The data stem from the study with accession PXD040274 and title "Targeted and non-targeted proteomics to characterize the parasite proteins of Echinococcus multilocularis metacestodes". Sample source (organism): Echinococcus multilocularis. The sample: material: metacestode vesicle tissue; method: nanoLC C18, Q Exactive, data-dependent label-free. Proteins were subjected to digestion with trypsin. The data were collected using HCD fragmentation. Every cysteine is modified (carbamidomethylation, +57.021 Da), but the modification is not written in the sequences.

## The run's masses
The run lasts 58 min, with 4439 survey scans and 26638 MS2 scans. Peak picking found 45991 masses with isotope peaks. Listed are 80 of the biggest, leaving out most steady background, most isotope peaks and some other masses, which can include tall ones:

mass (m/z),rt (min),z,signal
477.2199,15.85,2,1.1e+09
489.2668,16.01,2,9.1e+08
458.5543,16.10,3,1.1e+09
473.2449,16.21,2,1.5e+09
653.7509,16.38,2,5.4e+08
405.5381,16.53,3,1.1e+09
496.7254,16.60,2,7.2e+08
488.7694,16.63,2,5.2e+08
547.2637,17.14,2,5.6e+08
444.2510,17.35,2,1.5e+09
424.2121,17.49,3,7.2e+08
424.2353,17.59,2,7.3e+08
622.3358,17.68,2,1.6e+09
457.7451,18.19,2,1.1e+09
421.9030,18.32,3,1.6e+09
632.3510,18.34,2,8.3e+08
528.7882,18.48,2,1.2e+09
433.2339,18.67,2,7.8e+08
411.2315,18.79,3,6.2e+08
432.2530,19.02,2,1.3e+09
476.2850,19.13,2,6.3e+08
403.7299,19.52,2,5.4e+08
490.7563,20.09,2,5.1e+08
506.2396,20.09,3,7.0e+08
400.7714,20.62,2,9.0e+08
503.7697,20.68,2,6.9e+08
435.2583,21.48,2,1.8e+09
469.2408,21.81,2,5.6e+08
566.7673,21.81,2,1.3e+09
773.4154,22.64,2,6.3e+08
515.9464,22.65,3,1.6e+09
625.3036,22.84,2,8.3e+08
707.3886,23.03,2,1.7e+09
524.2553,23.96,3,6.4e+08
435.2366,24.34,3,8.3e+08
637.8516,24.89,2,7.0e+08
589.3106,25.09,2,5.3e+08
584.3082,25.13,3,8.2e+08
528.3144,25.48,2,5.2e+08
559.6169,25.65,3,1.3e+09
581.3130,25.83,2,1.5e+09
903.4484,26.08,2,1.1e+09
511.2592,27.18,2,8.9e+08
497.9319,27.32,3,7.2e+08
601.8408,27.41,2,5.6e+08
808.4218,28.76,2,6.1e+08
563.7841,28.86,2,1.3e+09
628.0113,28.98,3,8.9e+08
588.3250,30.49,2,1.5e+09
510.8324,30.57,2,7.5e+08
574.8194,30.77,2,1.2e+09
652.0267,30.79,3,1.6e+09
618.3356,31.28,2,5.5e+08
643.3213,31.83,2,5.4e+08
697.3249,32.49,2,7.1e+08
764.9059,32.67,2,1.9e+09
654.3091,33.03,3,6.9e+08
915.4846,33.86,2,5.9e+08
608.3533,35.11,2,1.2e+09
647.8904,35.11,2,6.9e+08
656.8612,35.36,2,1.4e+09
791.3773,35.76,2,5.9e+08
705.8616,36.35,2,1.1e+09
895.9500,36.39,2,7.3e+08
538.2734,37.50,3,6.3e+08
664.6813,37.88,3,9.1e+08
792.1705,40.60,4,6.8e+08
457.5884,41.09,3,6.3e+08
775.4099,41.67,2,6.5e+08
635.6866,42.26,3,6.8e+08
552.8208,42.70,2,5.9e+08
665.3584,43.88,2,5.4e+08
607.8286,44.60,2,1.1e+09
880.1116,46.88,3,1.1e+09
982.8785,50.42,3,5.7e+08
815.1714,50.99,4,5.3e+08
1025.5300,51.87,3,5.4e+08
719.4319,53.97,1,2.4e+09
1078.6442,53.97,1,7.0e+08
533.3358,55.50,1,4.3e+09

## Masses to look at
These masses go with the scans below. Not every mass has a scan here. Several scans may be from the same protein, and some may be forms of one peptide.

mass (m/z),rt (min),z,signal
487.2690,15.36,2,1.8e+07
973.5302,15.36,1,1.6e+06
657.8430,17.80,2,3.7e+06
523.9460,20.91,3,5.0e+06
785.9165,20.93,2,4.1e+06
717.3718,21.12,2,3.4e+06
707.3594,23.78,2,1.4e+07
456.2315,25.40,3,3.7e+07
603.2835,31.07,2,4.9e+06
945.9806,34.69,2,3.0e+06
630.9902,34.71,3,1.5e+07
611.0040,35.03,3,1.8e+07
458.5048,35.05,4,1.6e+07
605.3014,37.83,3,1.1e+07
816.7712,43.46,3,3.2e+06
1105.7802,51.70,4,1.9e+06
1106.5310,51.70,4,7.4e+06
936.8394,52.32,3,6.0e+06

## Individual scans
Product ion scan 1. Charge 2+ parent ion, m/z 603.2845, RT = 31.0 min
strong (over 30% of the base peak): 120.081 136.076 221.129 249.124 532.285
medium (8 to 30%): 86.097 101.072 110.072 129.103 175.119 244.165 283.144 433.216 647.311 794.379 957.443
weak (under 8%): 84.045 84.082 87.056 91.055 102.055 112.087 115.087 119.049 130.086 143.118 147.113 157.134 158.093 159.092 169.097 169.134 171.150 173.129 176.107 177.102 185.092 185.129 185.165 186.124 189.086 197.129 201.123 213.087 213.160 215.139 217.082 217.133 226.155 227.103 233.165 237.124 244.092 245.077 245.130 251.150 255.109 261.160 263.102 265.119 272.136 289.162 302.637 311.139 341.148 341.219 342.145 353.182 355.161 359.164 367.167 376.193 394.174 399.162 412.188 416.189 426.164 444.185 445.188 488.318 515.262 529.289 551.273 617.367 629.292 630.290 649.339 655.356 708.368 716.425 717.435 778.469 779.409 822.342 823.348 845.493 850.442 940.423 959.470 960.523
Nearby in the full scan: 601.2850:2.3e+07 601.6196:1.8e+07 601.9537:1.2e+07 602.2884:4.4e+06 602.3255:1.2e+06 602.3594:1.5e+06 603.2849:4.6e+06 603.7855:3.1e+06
Fragment assignments: {"175.119": "y1 +R", "289.162": "y2 +N", "376.193": "y3 +S", "433.216": "y4 +G", "532.285": "y5 +V", "647.311": "y6 +D", "794.379": "y7 +F", "957.443": "y8 +Y", "249.124": "b2 +TF", "412.188": "b3 +Y", "158.093": "y1-NH3", "272.136": "y2-NH3", "359.164": "y3-NH3", "416.189": "y4-NH3", "515.262": "y5-NH3", "630.290": "y6-NH3", "940.423": "y8-NH3", "394.174": "b3-H2O", "221.129": "a2", "263.102": "int(FD)", "283.144": "int(FY-CO)", "311.139": "int(FY)", "426.164": "int(YFD)", "87.056": "Imm-N", "112.087": "Imm-R-NH3", "120.081": "Imm-F", "136.076": "Imm-Y"}
Match: TFYFDVGSNR
Chance of being right: 99%
Also possible: nothing close
Source protein: PUR alpha protein (EmuJ_000780600, A0A068YD29)

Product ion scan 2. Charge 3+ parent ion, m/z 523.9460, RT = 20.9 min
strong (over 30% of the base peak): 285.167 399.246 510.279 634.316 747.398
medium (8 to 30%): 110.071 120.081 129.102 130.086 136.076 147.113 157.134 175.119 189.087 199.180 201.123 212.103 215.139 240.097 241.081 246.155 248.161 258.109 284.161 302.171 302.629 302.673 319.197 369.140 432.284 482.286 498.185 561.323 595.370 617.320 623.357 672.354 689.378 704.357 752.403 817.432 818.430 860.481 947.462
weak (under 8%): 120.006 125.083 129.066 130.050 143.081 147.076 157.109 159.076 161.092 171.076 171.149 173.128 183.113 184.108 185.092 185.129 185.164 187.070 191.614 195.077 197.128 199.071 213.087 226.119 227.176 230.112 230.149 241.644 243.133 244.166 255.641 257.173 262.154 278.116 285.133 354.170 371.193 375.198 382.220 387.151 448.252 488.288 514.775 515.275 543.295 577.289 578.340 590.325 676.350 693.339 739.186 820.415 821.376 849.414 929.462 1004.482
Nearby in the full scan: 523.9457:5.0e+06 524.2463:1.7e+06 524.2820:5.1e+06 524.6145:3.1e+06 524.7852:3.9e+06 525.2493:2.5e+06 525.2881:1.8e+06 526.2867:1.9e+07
Fragment assignments: {"147.113": "y1 +K", "248.161": "y2 +T", "319.197": "y3 +A", "432.284": "y4 +L", "561.323": "y5 +E", "689.378": "y6 +Q", "818.430": "y7 +E", "947.462": "y8 +E", "285.167": "b3 +RGA", "382.220": "b4 +P", "191.614": "b4^2+", "510.279": "b5 +Q", "255.641": "b5^2+", "623.357": "b6 +I", "752.403": "b7 +E", "129.102": "y1-H2O", "130.086": "y1-NH3", "230.149": "y2-H2O", "302.171": "y3-NH3", "672.354": "y6-NH3", "929.462": "y8-H2O", "617.320": "b11-H2O^2+", "257.173": "a3", "482.286": "a5", "595.370": "a6", "226.119": "int(GAP)", "369.140": "int(EEQ-H2O)", "371.193": "int(QIE)", "387.151": "int(EEQ)"}
Match: RGAPQIEEQELATK
Chance of being right: 99%
Also possible: nothing close
Source protein: PUR alpha protein (EmuJ_000780600, A0A068YD29)
Likely also present: STIIGESVSR/2 at m/z 524.79, with y1 175.119, b2 189.087, y4 448.252, y6 634.316, y7 747.398, y8 860.481

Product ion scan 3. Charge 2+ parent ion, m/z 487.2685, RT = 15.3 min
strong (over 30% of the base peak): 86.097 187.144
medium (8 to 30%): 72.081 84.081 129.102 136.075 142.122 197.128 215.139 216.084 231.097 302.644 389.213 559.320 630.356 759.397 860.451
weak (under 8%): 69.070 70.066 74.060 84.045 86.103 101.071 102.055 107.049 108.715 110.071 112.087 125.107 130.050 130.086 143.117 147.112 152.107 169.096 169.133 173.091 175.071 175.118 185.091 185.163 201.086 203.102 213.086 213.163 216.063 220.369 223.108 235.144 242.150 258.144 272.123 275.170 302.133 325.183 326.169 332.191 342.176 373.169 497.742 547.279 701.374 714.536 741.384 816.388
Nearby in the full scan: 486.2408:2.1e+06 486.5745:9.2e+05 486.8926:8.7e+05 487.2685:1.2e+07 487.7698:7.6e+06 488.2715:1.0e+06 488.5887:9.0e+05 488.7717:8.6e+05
Fragment assignments: {"147.112": "y1 +K", "275.170": "y2 +Q", "332.191": "y3 +G", "389.213": "y4 +G", "559.320": "y6 +AV", "630.356": "y7 +A", "759.397": "y8 +E", "860.451": "y9 +T", "215.139": "b2 +IT", "129.102": "y1-H2O", "130.086": "y1-NH3", "258.144": "y2-NH3", "741.384": "y8-H2O", "197.128": "b2-H2O", "326.169": "b3-H2O", "187.144": "a2", "173.091": "int(EA-CO)", "201.086": "int(EA)", "203.102": "int(TE-CO)", "213.086": "int(TE-H2O)", "231.097": "int(TE)", "242.150": "int(AAV)", "272.123": "int(EAA)", "302.133": "int(TEA)", "342.176": "int(VGGQ)", "373.169": "int(TEAA)", "72.081": "Imm-V", "74.060": "Imm-T", "84.045": "Imm-E-H2O", "84.081": "Imm-K-NH3", "86.097": "Imm-L/I", "101.071": "Imm-Q", "102.055": "Imm-E"}
Match: ITEAAVGGQK
Chance of being right: 99%
Also possible: nothing close
Source protein: PUR alpha protein (EmuJ_000780600, A0A068YD29)

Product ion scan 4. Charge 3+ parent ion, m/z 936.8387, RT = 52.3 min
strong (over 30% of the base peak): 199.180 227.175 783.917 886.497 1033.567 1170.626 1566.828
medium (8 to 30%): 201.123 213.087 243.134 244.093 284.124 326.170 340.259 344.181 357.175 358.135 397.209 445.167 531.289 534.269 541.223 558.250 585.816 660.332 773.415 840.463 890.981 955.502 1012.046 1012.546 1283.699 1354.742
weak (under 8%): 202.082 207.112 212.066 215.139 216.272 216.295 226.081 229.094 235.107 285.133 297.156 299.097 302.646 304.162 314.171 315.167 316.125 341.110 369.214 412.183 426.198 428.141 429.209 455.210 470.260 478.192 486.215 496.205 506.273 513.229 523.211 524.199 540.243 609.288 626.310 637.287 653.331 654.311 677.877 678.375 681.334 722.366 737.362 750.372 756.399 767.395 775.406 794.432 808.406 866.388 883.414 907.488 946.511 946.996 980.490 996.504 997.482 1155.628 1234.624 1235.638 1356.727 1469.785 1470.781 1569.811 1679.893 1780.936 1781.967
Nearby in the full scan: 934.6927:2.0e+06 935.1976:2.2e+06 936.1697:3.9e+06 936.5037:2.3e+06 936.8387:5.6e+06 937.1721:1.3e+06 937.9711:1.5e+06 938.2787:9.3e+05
Fragment assignments: {"304.162": "y2 +ER", "531.289": "y4 +NL", "660.332": "y5 +E", "773.415": "y6 +I", "886.497": "y7 +L", "1033.567": "y8 +F", "1170.626": "y9 +H", "585.816": "y9^2+", "1283.699": "y10 +I", "1354.742": "y11 +A", "677.877": "y11^2+", "1469.785": "y12 +D", "1566.828": "y13 +P", "783.917": "y13^2+", "840.463": "y14^2+ +L", "890.981": "y15^2+ +T", "955.502": "y16^2+ +E", "1012.046": "y17^2+ +L", "227.175": "b2 +LI", "340.259": "b3 +L", "775.406": "y13-NH3^2+", "946.996": "y16-NH3^2+", "767.395": "b7-NH3", "199.180": "a2", "201.123": "int(LS)", "202.082": "int(SN)", "213.087": "int(PD)", "215.139": "int(TL)", "226.081": "int(NE-H2O)", "229.094": "int(NN)", "243.134": "int(EL)", "244.093": "int(NE)", "284.124": "int(PDA)", "285.133": "int(HF)", "297.156": "int(LSN-H2O)", "315.167": "int(LSN)", "316.125": "int(SNN)", "326.170": "int(LPD)", "344.181": "int(LET)", "357.175": "int(NEL)", "358.135": "int(NNE)", "397.209": "int(LPDA)", "429.209": "int(LSNN)", "445.167": "int(SNNE)", "470.260": "int(LIEN)", "534.269": "int(PDAIH)", "681.334": "int(PDAIHF)", "678.375": "y11^2+ isotope", "1012.546": "y17^2+ isotope", "1470.781": "y12 isotope"}
Match: LILSNNELETLPDAIHFLIENLER picked at isotope +2
Chance of being right: 65%
Also possible: LILSNN[+0.9840]ELETLPDAIHFLIENLER picked at isotope +1 (15%); LILSN[+0.9840]NELETLPDAIHFLIENLER picked at isotope +1 (15%)
Source protein: Protein flightless 1 (EmuJ_000235000, A0A087W1S4)

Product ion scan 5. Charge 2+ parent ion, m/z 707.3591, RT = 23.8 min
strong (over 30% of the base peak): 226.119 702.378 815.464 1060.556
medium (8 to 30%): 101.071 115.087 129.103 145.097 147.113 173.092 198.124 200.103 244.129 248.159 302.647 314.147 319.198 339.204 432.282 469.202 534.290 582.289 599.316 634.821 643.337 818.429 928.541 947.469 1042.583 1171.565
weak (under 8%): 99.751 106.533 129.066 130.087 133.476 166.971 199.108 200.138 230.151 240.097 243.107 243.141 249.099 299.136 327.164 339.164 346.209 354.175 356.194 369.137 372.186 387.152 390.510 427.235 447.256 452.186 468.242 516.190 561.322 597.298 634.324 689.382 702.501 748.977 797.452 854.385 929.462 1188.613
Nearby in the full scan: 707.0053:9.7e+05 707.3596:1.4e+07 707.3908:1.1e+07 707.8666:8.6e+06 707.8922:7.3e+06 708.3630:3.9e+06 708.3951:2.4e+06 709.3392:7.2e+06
Against scan 2, the neutral mass is about 156.11 Da lighter. Recurring here: that scan's y1, y2, y3, y4, y5, y6, y7 and y8. Shifted by that mass: that scan's b5 to 354.175 (b4 here).
Fragment assignments: {"147.113": "y1 +K", "248.159": "y2 +T", "319.198": "y3 +A", "432.282": "y4 +L", "561.322": "y5 +E", "689.382": "y6 +Q", "818.429": "y7 +E", "947.469": "y8 +E", "1060.556": "y9 +I", "1188.613": "y10 +Q", "643.337": "y11^2+ +P", "129.066": "b2 +GA", "226.119": "b3 +P", "354.175": "b4 +Q", "129.103": "y1-H2O", "130.087": "y1-NH3", "230.151": "y2-H2O", "929.462": "y8-H2O", "634.324": "y11-H2O^2+", "634.821": "y11-NH3^2+", "101.071": "a2", "198.124": "a3", "145.097": "int(AT-CO)", "173.092": "int(AT)", "339.204": "int(PQI)", "387.152": "int(EEQ)", "516.190": "int(EEQE)"}
Match: GAPQIEEQELATK
Chance of being right: 90%
Also possible: nothing close
Source protein: PUR alpha protein (EmuJ_000780600, A0A068YD29)

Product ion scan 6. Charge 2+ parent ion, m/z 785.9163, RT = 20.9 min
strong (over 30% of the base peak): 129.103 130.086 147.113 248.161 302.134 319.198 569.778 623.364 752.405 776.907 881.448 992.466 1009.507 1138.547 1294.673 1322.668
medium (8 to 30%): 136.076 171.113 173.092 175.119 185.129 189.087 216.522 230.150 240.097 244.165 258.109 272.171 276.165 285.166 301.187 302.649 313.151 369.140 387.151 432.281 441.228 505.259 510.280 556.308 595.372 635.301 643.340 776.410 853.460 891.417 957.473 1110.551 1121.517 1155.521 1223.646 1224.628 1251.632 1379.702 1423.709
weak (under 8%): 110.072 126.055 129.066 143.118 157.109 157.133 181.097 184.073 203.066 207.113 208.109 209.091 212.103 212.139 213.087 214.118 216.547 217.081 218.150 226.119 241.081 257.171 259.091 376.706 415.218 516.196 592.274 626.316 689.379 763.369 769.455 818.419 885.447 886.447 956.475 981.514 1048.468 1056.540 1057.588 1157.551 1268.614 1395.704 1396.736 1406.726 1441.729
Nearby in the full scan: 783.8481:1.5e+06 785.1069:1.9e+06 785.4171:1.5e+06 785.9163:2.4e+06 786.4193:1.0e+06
Fragment assignments: {"147.113": "y1 +K", "248.161": "y2 +T", "319.198": "y3 +A", "432.281": "y4 +L", "689.379": "y6 +QE", "818.419": "y7 +E", "643.340": "y11^2+", "285.166": "b3 +RGA", "510.280": "b5 +PQ", "623.364": "b6 +I", "752.405": "b7 +E", "376.706": "b7^2+", "881.448": "b8 +E", "441.228": "b8^2+", "1009.507": "b9 +Q", "505.259": "b9^2+", "1138.547": "b10 +E", "569.778": "b10^2+", "1251.632": "b11 +L", "626.316": "b11^2+", "1322.668": "b12 +A", "1423.709": "b13 +T", "129.103": "y1-H2O", "130.086": "y1-NH3", "230.150": "y2-H2O", "301.187": "y3-H2O", "1395.704": "y13-H2O", "1121.517": "b10-NH3", "257.171": "a3", "595.372": "a6", "981.514": "a9", "1110.551": "a10", "1223.646": "a11", "1294.673": "a12", "776.410": "prec-H2O^2+", "776.907": "prec-NH3^2+", "129.066": "int(GA)", "157.133": "int(LA-CO)", "173.092": "int(AT)", "185.129": "int(LA)", "226.119": "int(PQ)", "240.097": "int(EQ-H2O)", "241.081": "int(EE-H2O)", "258.109": "int(EQ)", "259.091": "int(EE)", "369.140": "int(EEQ-H2O)", "387.151": "int(EEQ)", "415.218": "int(ELAT)", "516.196": "int(EEQE)"}
Match: RGAPQIEEQELATK picked at isotope +1
Chance of being right: 99%
Also possible: nothing close
Source protein: PUR alpha protein (EmuJ_000780600, A0A068YD29)

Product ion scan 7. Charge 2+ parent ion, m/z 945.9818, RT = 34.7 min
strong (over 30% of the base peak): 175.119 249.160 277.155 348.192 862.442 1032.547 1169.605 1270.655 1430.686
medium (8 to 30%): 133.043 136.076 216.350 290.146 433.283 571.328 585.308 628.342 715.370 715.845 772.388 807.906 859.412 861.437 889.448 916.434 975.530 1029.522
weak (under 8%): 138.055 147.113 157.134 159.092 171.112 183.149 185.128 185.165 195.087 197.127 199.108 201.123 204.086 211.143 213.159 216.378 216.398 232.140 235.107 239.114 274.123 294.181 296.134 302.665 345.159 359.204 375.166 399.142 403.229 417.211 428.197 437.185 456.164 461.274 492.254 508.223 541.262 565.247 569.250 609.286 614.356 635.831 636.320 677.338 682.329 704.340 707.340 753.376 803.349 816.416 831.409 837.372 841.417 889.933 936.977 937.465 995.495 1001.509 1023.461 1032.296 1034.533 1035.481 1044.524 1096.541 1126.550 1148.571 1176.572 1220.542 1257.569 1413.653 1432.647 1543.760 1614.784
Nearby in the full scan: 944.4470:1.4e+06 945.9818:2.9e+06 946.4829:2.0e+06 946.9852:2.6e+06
Fragment assignments: {"175.119": "y1 +R", "290.146": "y2 +D", "403.229": "y3 +I", "628.342": "y6 +GPA", "715.370": "y7 +S", "862.442": "y8 +F", "975.530": "y9 +I", "1032.547": "y10 +G", "1169.605": "y11 +H", "585.308": "y11^2+", "1270.655": "y12 +T", "635.831": "y12^2+", "1430.686": "y13 +C", "715.845": "y13^2+", "1543.760": "y14 +I", "772.388": "y14^2+", "807.906": "y15^2+ +A", "277.155": "b2 +IY", "348.192": "b3 +A", "461.274": "b4 +I", "859.412": "b7 +CTH", "916.434": "b8 +G", "1029.522": "b9 +I", "1413.653": "y13-NH3", "707.340": "y13-NH3^2+", "704.340": "b6-H2O", "249.160": "a2", "433.283": "a4", "936.977": "prec-H2O^2+", "937.465": "prec-NH3^2+", "157.134": "int(AI-CO)", "171.112": "int(GI)", "185.128": "int(AI)", "195.087": "int(HG)", "235.107": "int(YA)", "239.114": "int(TH)", "274.123": "int(IC)", "296.134": "int(THG)", "345.159": "int(AIC)", "399.142": "int(CTH)", "456.164": "int(CTHG)", "508.223": "int(YAIC)", "133.043": "Imm-C(cam)", "136.076": "Imm-Y"}
Match: IYAICTHGIFSGPAIDR
Chance of being right: 99%
Also possible: nothing close
Source protein: ribose-phosphate diphosphokinase (EmuJ_000568600, A0A068Y198)

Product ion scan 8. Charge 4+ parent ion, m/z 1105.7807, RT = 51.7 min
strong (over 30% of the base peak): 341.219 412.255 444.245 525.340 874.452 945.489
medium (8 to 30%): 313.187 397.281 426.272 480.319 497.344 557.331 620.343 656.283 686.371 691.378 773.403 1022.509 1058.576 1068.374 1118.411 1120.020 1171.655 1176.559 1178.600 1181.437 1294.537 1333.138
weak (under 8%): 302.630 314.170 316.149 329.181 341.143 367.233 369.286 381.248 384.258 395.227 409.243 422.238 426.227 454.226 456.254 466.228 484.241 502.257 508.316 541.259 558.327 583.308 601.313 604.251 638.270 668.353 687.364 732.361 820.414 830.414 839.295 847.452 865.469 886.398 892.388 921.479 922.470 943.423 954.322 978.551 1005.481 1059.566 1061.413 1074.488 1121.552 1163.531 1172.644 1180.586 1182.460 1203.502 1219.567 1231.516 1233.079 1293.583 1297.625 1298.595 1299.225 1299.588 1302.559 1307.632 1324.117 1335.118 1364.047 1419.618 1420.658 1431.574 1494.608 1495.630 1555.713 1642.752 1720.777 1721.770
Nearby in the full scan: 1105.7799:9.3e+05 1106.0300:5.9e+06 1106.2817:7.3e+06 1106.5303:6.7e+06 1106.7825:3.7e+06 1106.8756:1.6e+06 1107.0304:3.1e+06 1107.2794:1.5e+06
Fragment assignments: {"444.245": "y4", "557.331": "y5 +L", "686.371": "y6 +E", "773.403": "y7 +S", "874.452": "y8 +T", "945.489": "y9 +A", "1058.576": "y10 +I", "1171.655": "y11 +L", "1005.481": "y17^2+", "1120.020": "y19^2+ +ND", "1176.559": "y20^2+ +I", "1297.625": "y22^2+ +EL", "1333.138": "y23^2+ +A", "1721.770": "y30^2+", "341.219": "b3 +VQI", "412.255": "b4 +A", "525.340": "b5 +L", "865.469": "b9", "978.551": "b10 +L", "1642.752": "b16", "329.181": "y3-H2O", "668.353": "y6-H2O", "1324.117": "y23-H2O^2+", "395.227": "b4-NH3", "508.316": "b5-NH3", "384.258": "a4", "497.344": "a5", "313.187": "int(QIA)", "314.170": "int(IAE)", "316.149": "int(LSD)", "341.143": "int(PADG)", "426.272": "int(QIAL)", "541.259": "int(PADGLS)"}
Match: VQIALPADGLSDMCNGIAELINDYCRDEDLIATSELPEAK
Chance of being right: 99%
Also possible: nothing close
Source protein: PUR alpha protein (EmuJ_000780600, A0A068YD29)

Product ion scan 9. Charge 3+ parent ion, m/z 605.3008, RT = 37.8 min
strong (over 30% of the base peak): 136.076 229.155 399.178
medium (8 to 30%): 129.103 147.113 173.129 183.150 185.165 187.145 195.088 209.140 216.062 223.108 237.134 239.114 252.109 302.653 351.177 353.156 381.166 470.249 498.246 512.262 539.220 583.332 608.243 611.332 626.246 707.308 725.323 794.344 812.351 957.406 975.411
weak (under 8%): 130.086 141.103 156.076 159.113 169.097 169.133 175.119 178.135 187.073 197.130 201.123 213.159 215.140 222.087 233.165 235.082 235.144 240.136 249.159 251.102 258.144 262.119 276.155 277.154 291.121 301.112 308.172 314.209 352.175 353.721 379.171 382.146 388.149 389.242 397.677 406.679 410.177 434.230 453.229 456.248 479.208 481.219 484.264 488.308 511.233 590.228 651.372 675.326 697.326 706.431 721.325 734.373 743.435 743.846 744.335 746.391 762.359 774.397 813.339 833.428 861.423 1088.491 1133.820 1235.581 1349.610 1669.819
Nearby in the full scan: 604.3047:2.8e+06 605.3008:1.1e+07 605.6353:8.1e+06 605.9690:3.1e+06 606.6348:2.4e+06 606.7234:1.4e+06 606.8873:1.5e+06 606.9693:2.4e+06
Fragment assignments: {"229.155": "y2 +PL", "239.114": "b2 +TH", "353.156": "b3 +N", "410.177": "b4 +G", "539.220": "b5 +E", "626.246": "b6 +S", "725.323": "b7 +V", "812.351": "b8 +S", "406.679": "b8^2+", "975.411": "b9 +Y", "1088.491": "b10 +L", "1235.581": "b11 +F", "1349.610": "b12 +N", "743.846": "b13^2+ +H", "608.243": "b6-H2O", "707.308": "b7-H2O", "794.344": "b8-H2O", "397.677": "b8-H2O^2+", "957.406": "b9-H2O", "479.208": "b9-H2O^2+", "697.326": "a7", "169.133": "int(VP-CO)", "187.073": "int(GE)", "197.130": "int(VP)", "209.140": "int(HV-CO)", "223.108": "int(SY-CO)", "237.134": "int(HV)", "249.159": "int(YL-CO)", "251.102": "int(SY)", "252.109": "int(HN)", "262.119": "int(FN)", "277.154": "int(YL)", "301.112": "int(NGE)", "351.177": "int(NHV)", "399.178": "int(FNH)", "498.246": "int(FNHV)", "512.262": "int(LFNH)", "136.076": "Imm-Y"}
Match: THNGESVSYLFNHVPL
Chance of being right: 99%
Also possible: nothing close
Source protein: ribose-phosphate diphosphokinase (EmuJ_000568600, A0A068Y198)

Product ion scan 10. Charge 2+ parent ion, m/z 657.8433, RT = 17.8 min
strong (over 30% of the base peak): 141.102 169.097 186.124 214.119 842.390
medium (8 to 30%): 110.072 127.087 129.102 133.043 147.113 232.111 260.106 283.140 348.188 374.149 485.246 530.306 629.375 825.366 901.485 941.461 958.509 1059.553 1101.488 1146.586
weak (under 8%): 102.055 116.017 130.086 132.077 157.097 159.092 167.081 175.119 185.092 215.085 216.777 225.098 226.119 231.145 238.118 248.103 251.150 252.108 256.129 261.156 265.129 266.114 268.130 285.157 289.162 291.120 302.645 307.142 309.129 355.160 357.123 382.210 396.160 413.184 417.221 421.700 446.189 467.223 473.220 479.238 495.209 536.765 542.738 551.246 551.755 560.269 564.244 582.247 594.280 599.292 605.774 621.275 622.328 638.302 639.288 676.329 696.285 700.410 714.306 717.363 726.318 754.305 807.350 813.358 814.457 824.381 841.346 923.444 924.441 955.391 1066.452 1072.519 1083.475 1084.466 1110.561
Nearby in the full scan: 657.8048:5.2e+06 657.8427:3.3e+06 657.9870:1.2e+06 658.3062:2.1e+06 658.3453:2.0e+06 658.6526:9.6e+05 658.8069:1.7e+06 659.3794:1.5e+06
Fragment assignments: {"175.119": "y1 +R", "289.162": "y2 +N", "417.221": "y3 +Q", "530.306": "y4 +L", "629.375": "y5 +V", "700.410": "y6 +A", "814.457": "y7 +N", "901.485": "y8 +S", "958.509": "y9 +G", "1059.553": "y10 +T", "1146.586": "y11 +S", "622.328": "y12^2+ +P", "169.097": "b2 +AP", "256.129": "b3 +S", "238.118": "b3-H2O", "141.102": "a2", "285.157": "int(NAV)"}
Match: APSTGSNAVLQNR
Chance of being right: 99%
Also possible: nothing close
Source protein: protein kinase C (EmuJ_000778300, A0A068Y5Y9)
Likely also present: NVCVWGNHSNK/2 at m/z 657.80, with y1 147.113, b2 214.119, y2 261.156, y3 348.188, b3 374.149, b4 473.220, y4 485.246, y5 599.292, y7 842.390, y8 941.461, y9 1101.488

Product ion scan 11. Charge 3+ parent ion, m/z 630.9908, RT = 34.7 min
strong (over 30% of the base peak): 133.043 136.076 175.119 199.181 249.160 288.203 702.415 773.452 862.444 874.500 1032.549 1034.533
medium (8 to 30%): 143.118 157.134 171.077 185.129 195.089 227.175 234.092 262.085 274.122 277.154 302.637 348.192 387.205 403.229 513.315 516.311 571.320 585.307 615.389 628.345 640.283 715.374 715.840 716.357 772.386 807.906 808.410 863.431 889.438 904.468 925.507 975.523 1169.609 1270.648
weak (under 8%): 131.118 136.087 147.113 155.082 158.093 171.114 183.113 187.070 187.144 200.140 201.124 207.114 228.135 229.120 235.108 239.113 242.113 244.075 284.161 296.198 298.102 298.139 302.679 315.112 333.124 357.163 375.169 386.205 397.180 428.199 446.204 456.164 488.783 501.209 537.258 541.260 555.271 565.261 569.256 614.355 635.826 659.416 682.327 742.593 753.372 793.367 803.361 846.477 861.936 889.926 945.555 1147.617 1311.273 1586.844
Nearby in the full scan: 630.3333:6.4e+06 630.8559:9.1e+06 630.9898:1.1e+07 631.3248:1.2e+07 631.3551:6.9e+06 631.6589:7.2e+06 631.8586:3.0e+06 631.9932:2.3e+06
Same neutral mass as scan 7, in a different charge state and at about the same time. The peaks in common include scan 7's y10, y11, y11^2+, y12, y12^2+, y13^2+, y14^2+ and y15^2+.
Fragment assignments: {"175.119": "y1 +R", "403.229": "y3 +ID", "571.320": "y5 +PA", "628.345": "y6 +G", "715.374": "y7 +S", "862.444": "y8 +F", "975.523": "y9 +I", "1032.549": "y10 +G", "1169.609": "y11 +H", "585.307": "y11^2+", "1270.648": "y12 +T", "635.826": "y12^2+", "715.840": "y13^2+ +C", "772.386": "y14^2+ +I", "807.906": "y15^2+ +A", "889.438": "y16^2+ +Y", "277.154": "b2 +IY", "348.192": "b3 +A", "158.093": "y1-NH3", "386.205": "y3-NH3", "229.120": "y4-NH3^2+", "249.160": "a2", "242.113": "int(SGP)", "375.169": "int(ICT)", "446.204": "int(AICT)", "456.164": "int(CTHG)", "133.043": "Imm-C(cam)", "136.076": "Imm-Y", "808.410": "y15^2+ isotope"}
Match: IYAICTHGIFSGPAIDR
Chance of being right: 98%
Also possible: nothing close
Source protein: ribose-phosphate diphosphokinase (EmuJ_000568600, A0A068Y198)
Likely also present: ILCTASVLDIR/2 at m/z 630.85, with b2 227.175, y2 288.203, b3 387.205, y4 516.311, y6 702.415, y7 773.452, y8 874.500, y9 1034.533, y10 1147.617

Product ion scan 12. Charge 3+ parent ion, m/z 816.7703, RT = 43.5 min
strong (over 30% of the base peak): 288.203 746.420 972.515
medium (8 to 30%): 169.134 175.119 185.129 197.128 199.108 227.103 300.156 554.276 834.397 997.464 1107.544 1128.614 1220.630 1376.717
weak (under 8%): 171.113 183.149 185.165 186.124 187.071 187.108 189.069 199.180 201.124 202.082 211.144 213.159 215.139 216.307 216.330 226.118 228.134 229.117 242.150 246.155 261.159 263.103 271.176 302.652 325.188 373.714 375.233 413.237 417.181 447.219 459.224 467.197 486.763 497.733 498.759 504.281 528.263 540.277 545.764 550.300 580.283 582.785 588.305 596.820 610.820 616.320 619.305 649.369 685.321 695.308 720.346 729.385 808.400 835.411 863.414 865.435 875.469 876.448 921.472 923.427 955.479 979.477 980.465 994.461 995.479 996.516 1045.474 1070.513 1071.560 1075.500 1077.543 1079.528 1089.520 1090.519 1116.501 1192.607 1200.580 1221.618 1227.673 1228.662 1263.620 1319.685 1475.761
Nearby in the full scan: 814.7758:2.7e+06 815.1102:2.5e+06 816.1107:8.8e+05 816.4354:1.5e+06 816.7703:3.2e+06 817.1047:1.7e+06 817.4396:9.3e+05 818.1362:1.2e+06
Fragment assignments: {"175.119": "y1 +R", "288.203": "y2 +L", "550.300": "y4 +FD", "649.369": "y5 +V", "325.188": "y5^2+", "746.420": "y6 +P", "373.714": "y6^2+", "875.469": "y7 +E", "972.515": "y8 +P", "486.763": "y8^2+", "1128.614": "y10 +GV", "1227.673": "y11 +V", "185.129": "b2 +LA", "300.156": "b3 +D", "413.237": "b4 +L", "528.263": "b5 +D", "865.435": "b8 +LSH", "979.477": "b9 +N", "1107.544": "b10 +Q", "554.276": "b10^2+", "1220.630": "b11 +L", "610.820": "b11^2+", "1319.685": "b12 +V", "1376.717": "b13 +G", "271.176": "y2-NH3", "955.479": "y8-NH3", "1090.519": "b10-NH3", "545.764": "b10-NH3^2+", "169.134": "int(VP-CO)", "185.165": "int(LV-CO)", "187.071": "int(AD)", "197.128": "int(VP)", "199.108": "int(PE-CO)", "201.124": "int(LS)", "213.159": "int(LV)", "227.103": "int(PE)", "229.117": "int(DL)", "242.150": "int(QL)", "263.103": "int(FD)", "459.224": "int(PVFD)", "467.197": "int(SHNQ)", "685.321": "int(PEPVFD)"}
Match: LADLDLSHNQLVGVPEPVFDLR picked at isotope +1
Chance of being right: 99%
Also possible: nothing close
Source protein: Protein flightless 1 (EmuJ_000235000, A0A087W1S4)

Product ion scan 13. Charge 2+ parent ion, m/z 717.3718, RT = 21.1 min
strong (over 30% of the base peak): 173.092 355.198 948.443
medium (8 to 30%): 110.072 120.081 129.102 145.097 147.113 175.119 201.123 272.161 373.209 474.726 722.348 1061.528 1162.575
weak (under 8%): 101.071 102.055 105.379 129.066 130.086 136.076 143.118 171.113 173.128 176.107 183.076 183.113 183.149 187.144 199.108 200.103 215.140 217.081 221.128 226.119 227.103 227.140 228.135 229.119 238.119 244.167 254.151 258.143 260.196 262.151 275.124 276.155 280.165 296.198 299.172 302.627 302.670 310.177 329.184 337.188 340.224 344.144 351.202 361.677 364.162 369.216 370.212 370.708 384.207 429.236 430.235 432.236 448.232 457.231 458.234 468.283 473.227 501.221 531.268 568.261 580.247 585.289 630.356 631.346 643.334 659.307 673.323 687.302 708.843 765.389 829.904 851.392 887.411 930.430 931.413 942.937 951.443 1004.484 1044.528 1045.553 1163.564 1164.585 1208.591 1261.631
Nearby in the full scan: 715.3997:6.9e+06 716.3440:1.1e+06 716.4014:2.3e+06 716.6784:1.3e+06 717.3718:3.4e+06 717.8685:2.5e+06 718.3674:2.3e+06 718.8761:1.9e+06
Fragment assignments: {"175.119": "y1 +R", "262.151": "y2 +S", "448.232": "y3 +W", "585.289": "y4 +H", "722.348": "y5 +H", "851.392": "y6 +E", "948.443": "y7 +P", "474.726": "y7^2+", "1061.528": "y8 +I", "531.268": "y8^2+", "1162.575": "y9 +T", "173.092": "b2 +TA", "272.161": "b3 +V", "373.209": "b4 +T", "568.261": "y4-NH3", "930.430": "y7-H2O", "931.413": "y7-NH3", "254.151": "b3-H2O", "355.198": "b4-H2O", "468.283": "b5-H2O", "145.097": "a2", "244.167": "a3", "143.118": "int(AV-CO)", "171.113": "int(AV)", "173.128": "int(VT-CO)", "183.113": "int(VT-H2O)", "187.144": "int(TI-CO)", "199.108": "int(PE-CO)", "201.123": "int(VT)", "215.140": "int(TI)", "227.103": "int(PE)", "275.124": "int(HH)", "364.162": "int(PEH)", "501.221": "int(PEHH)", "687.302": "int(PEHHW)", "102.055": "Imm-E", "110.072": "Imm-H"}
Match: TAVTIPEHHWSR
Chance of being right: 99%
Also possible: nothing close
Source protein: PUR alpha protein (EmuJ_000780600, A0A068YD29)

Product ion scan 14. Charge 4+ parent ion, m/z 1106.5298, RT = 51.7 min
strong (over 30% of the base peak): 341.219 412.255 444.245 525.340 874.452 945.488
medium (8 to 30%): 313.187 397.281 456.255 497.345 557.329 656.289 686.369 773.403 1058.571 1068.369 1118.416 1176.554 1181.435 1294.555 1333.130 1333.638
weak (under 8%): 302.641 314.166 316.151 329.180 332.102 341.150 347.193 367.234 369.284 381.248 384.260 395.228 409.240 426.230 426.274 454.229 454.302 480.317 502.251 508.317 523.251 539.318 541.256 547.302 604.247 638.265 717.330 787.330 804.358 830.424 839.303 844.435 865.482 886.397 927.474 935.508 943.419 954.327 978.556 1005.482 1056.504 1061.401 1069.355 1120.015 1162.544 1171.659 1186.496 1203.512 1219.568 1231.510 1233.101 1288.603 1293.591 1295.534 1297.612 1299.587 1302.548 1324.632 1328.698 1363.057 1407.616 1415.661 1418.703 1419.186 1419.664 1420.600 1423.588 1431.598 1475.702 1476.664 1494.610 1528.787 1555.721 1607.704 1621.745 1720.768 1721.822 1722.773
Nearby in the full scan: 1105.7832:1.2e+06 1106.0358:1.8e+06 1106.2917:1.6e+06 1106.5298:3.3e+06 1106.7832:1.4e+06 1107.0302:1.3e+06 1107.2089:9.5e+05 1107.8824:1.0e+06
Fragment assignments: {"347.193": "y3 +EAK", "444.245": "y4 +P", "557.329": "y5 +L", "686.369": "y6 +E", "773.403": "y7 +S", "874.452": "y8 +T", "945.488": "y9 +A", "1058.571": "y10 +I", "1171.659": "y11 +L", "1005.482": "y17^2+", "1120.015": "y19^2+ +ND", "1176.554": "y20^2+ +I", "1233.101": "y21^2+ +L", "1297.612": "y22^2+ +E", "1333.130": "y23^2+ +A", "1475.702": "y26^2+ +N[+0.9840]GI", "1555.721": "y27^2+ +C", "1299.587": "y35^3+", "341.219": "b3 +VQI", "412.255": "b4 +A", "525.340": "b5 +L", "865.482": "b9", "978.556": "b10 +L", "329.180": "y3-H2O", "426.230": "y4-H2O", "539.318": "y5-H2O", "927.474": "y9-H2O", "1288.603": "y22-H2O^2+", "1324.632": "y23-NH3^2+", "395.228": "b4-NH3", "508.317": "b5-NH3", "384.260": "a4", "497.345": "a5", "313.187": "int(QIA)", "316.151": "int(LSD)", "426.274": "int(QIAL)", "454.229": "int(PADGL)", "1333.638": "y23^2+ isotope"}
Match: VQIALPADGLSDMCN[+0.9840]GIAELINDYCRDEDLIATSELPEAK picked at isotope +2
Chance of being right: 90%
Also possible: nothing close
Source protein: PUR alpha protein (EmuJ_000780600, A0A068YD29)

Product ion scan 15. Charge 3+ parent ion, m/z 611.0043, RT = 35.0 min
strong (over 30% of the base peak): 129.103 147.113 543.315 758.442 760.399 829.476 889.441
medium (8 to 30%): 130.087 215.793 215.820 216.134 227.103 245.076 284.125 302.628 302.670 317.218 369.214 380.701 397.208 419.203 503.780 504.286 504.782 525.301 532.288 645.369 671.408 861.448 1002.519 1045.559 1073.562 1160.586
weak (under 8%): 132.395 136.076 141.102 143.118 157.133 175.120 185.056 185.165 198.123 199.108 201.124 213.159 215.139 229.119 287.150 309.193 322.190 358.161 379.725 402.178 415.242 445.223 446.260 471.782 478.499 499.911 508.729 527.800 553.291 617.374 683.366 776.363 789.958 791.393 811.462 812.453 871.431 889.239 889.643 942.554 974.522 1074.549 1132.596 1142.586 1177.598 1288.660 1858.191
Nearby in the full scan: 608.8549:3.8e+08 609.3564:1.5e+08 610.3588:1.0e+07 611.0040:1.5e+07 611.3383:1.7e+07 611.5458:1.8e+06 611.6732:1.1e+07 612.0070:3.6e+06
Fragment assignments: {"147.113": "y1 +K", "317.218": "y3 +GI", "446.260": "y4 +E", "543.315": "y5 +P", "671.408": "y6 +K", "758.442": "y7 +S", "379.725": "y7^2+", "829.476": "y8 +A", "415.242": "y8^2+", "942.554": "y9 +L", "471.782": "y9^2+", "419.203": "b3 +FRD", "532.288": "b4 +I", "645.369": "b5 +L", "760.399": "b6 +D", "380.701": "b6^2+", "889.441": "b7 +E", "445.223": "b7^2+", "1002.519": "b8 +L", "1073.562": "b9 +A", "1160.586": "b10 +S", "129.103": "y1-H2O", "130.087": "y1-NH3", "525.301": "y5-H2O", "811.462": "y8-H2O", "812.453": "y8-NH3", "287.150": "b2-NH3", "402.178": "b3-NH3", "871.431": "b7-H2O", "1142.586": "b10-H2O", "617.374": "a5", "861.448": "a7", "1132.596": "a10", "198.123": "int(SK-H2O)", "199.108": "int(PE-CO)", "201.124": "int(DI-CO)", "216.134": "int(SK)", "227.103": "int(PE)", "229.119": "int(DI)", "245.076": "int(DE)", "284.125": "int(PEG)", "358.161": "int(LDE)", "397.208": "int(PEGI)"}
Match: FRDILDELASKPEGIK
Chance of being right: 99%
Also possible: nothing close
Source protein: PUR alpha protein (EmuJ_000780600, A0A068YD29)

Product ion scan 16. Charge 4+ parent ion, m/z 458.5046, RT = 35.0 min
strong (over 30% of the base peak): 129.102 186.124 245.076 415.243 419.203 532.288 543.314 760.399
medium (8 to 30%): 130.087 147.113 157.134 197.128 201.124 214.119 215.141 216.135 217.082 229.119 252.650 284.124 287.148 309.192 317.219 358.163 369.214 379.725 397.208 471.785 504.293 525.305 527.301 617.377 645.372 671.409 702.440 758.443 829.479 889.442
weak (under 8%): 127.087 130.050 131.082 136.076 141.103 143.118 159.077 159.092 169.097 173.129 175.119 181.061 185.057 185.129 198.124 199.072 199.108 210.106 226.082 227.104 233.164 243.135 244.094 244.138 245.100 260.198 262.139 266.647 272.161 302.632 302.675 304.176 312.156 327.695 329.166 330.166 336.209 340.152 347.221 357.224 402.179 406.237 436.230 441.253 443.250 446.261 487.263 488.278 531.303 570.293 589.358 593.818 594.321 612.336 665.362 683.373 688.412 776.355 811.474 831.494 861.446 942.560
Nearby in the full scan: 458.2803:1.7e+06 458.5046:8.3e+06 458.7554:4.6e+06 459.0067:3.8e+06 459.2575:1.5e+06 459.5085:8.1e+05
Same neutral mass as scan 15, in a different charge state and at about the same time. The peaks in common include scan 15's y5, y6, y7, y7^2+, y8, y8^2+, y9 and y9^2+.
Fragment assignments: {"147.113": "y1 +K", "260.198": "y2 +I", "317.219": "y3 +G", "446.261": "y4 +E", "543.314": "y5 +P", "272.161": "y5^2+", "671.409": "y6 +K", "336.209": "y6^2+", "758.443": "y7 +S", "379.725": "y7^2+", "829.479": "y8 +A", "415.243": "y8^2+", "942.560": "y9 +L", "471.785": "y9^2+", "593.818": "y11^2+ +DE", "304.176": "b2 +FR", "419.203": "b3 +D", "210.106": "b3^2+", "532.288": "b4 +I", "266.647": "b4^2+", "645.372": "b5 +L", "760.399": "b6 +D", "889.442": "b7 +E", "129.102": "y1-H2O", "130.087": "y1-NH3", "525.305": "y5-H2O", "327.695": "y6-NH3^2+", "811.474": "y8-H2O", "406.237": "y8-H2O^2+", "527.301": "y10-H2O^2+", "287.148": "b2-NH3", "402.179": "b3-NH3", "504.293": "a4", "617.377": "a5", "861.446": "a7", "131.082": "int(AS-CO)", "157.134": "int(LA-CO)", "159.077": "int(AS)", "185.129": "int(LA)", "198.124": "int(SK-H2O)", "199.108": "int(PE-CO)", "201.124": "int(DI-CO)", "215.141": "int(EL-CO)", "216.135": "int(SK)", "217.082": "int(DE-CO)", "227.104": "int(PE)", "229.119": "int(DI)", "243.135": "int(EL)", "245.076": "int(DE)", "284.124": "int(PEG)", "340.152": "int(LDE-H2O)", "358.163": "int(LDE)", "397.208": "int(PEGI)", "594.321": "y11^2+ isotope"}
Match: FRDILDELASKPEGIK
Chance of being right: 99%
Also possible: nothing close
Source protein: PUR alpha protein (EmuJ_000780600, A0A068YD29)

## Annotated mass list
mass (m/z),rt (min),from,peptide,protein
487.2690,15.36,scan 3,ITEAAVGGQK,PUR alpha protein (A0A068YD29)
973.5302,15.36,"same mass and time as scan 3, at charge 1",ITEAAVGGQK,PUR alpha protein (A0A068YD29)
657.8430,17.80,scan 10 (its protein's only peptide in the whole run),APSTGSNAVLQNR,protein kinase C (A0A068Y5Y9) (rests on one peptide)
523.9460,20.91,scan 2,RGAPQIEEQELATK,PUR alpha protein (A0A068YD29)
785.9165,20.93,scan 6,RGAPQIEEQELATK picked at isotope +1,PUR alpha protein (A0A068YD29)
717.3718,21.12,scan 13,TAVTIPEHHWSR,PUR alpha protein (A0A068YD29)
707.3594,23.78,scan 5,GAPQIEEQELATK,PUR alpha protein (A0A068YD29)
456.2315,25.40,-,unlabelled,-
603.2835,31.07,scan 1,TFYFDVGSNR,PUR alpha protein (A0A068YD29)
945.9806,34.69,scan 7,IYAICTHGIFSGPAIDR,ribose-phosphate diphosphokinase (A0A068Y198)
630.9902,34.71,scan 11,IYAICTHGIFSGPAIDR,ribose-phosphate diphosphokinase (A0A068Y198)
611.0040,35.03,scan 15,FRDILDELASKPEGIK,PUR alpha protein (A0A068YD29)
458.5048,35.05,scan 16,FRDILDELASKPEGIK,PUR alpha protein (A0A068YD29)
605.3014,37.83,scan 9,THNGESVSYLFNHVPL,ribose-phosphate diphosphokinase (A0A068Y198)
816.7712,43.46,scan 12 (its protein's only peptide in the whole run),LADLDLSHNQLVGVPEPVFDLR picked at isotope +1,Protein flightless 1 (A0A087W1S4) (rests on one peptide)
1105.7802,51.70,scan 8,VQIALPADGLSDMCNGIAELINDYCRDEDLIATSELPEAK,PUR alpha protein (A0A068YD29)
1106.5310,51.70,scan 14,VQIALPADGLSDMCN[+0.9840]GIAELINDYCRDEDLIATSELPEAK picked at isotope +2,PUR alpha protein (A0A068YD29)
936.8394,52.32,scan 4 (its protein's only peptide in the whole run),LILSNNELETLPDAIHFLIENLER picked at isotope +2 (uncertain),Protein flightless 1 (A0A087W1S4) (rests on one peptide)

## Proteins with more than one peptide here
- Scans 1, 2, 3, 5, 6, 8, 13, 14, 15 and 16: 7 peptides of PUR alpha protein (EmuJ_000780600, A0A068YD29). These scans cover residues 9-22, 46-55, 132-171, 179-188 and 204-231 of its 302 residues.
- Scans 4 and 12: 2 peptides of Protein flightless 1 (EmuJ_000235000, A0A087W1S4). These scans cover residues 263-284 and 383-406 of its 1409 residues.
- Scans 7, 9 and 11: 2 peptides of ribose-phosphate diphosphokinase (EmuJ_000568600, A0A068Y198). These scans cover residues 244-260 and 303-318 of its 318 residues.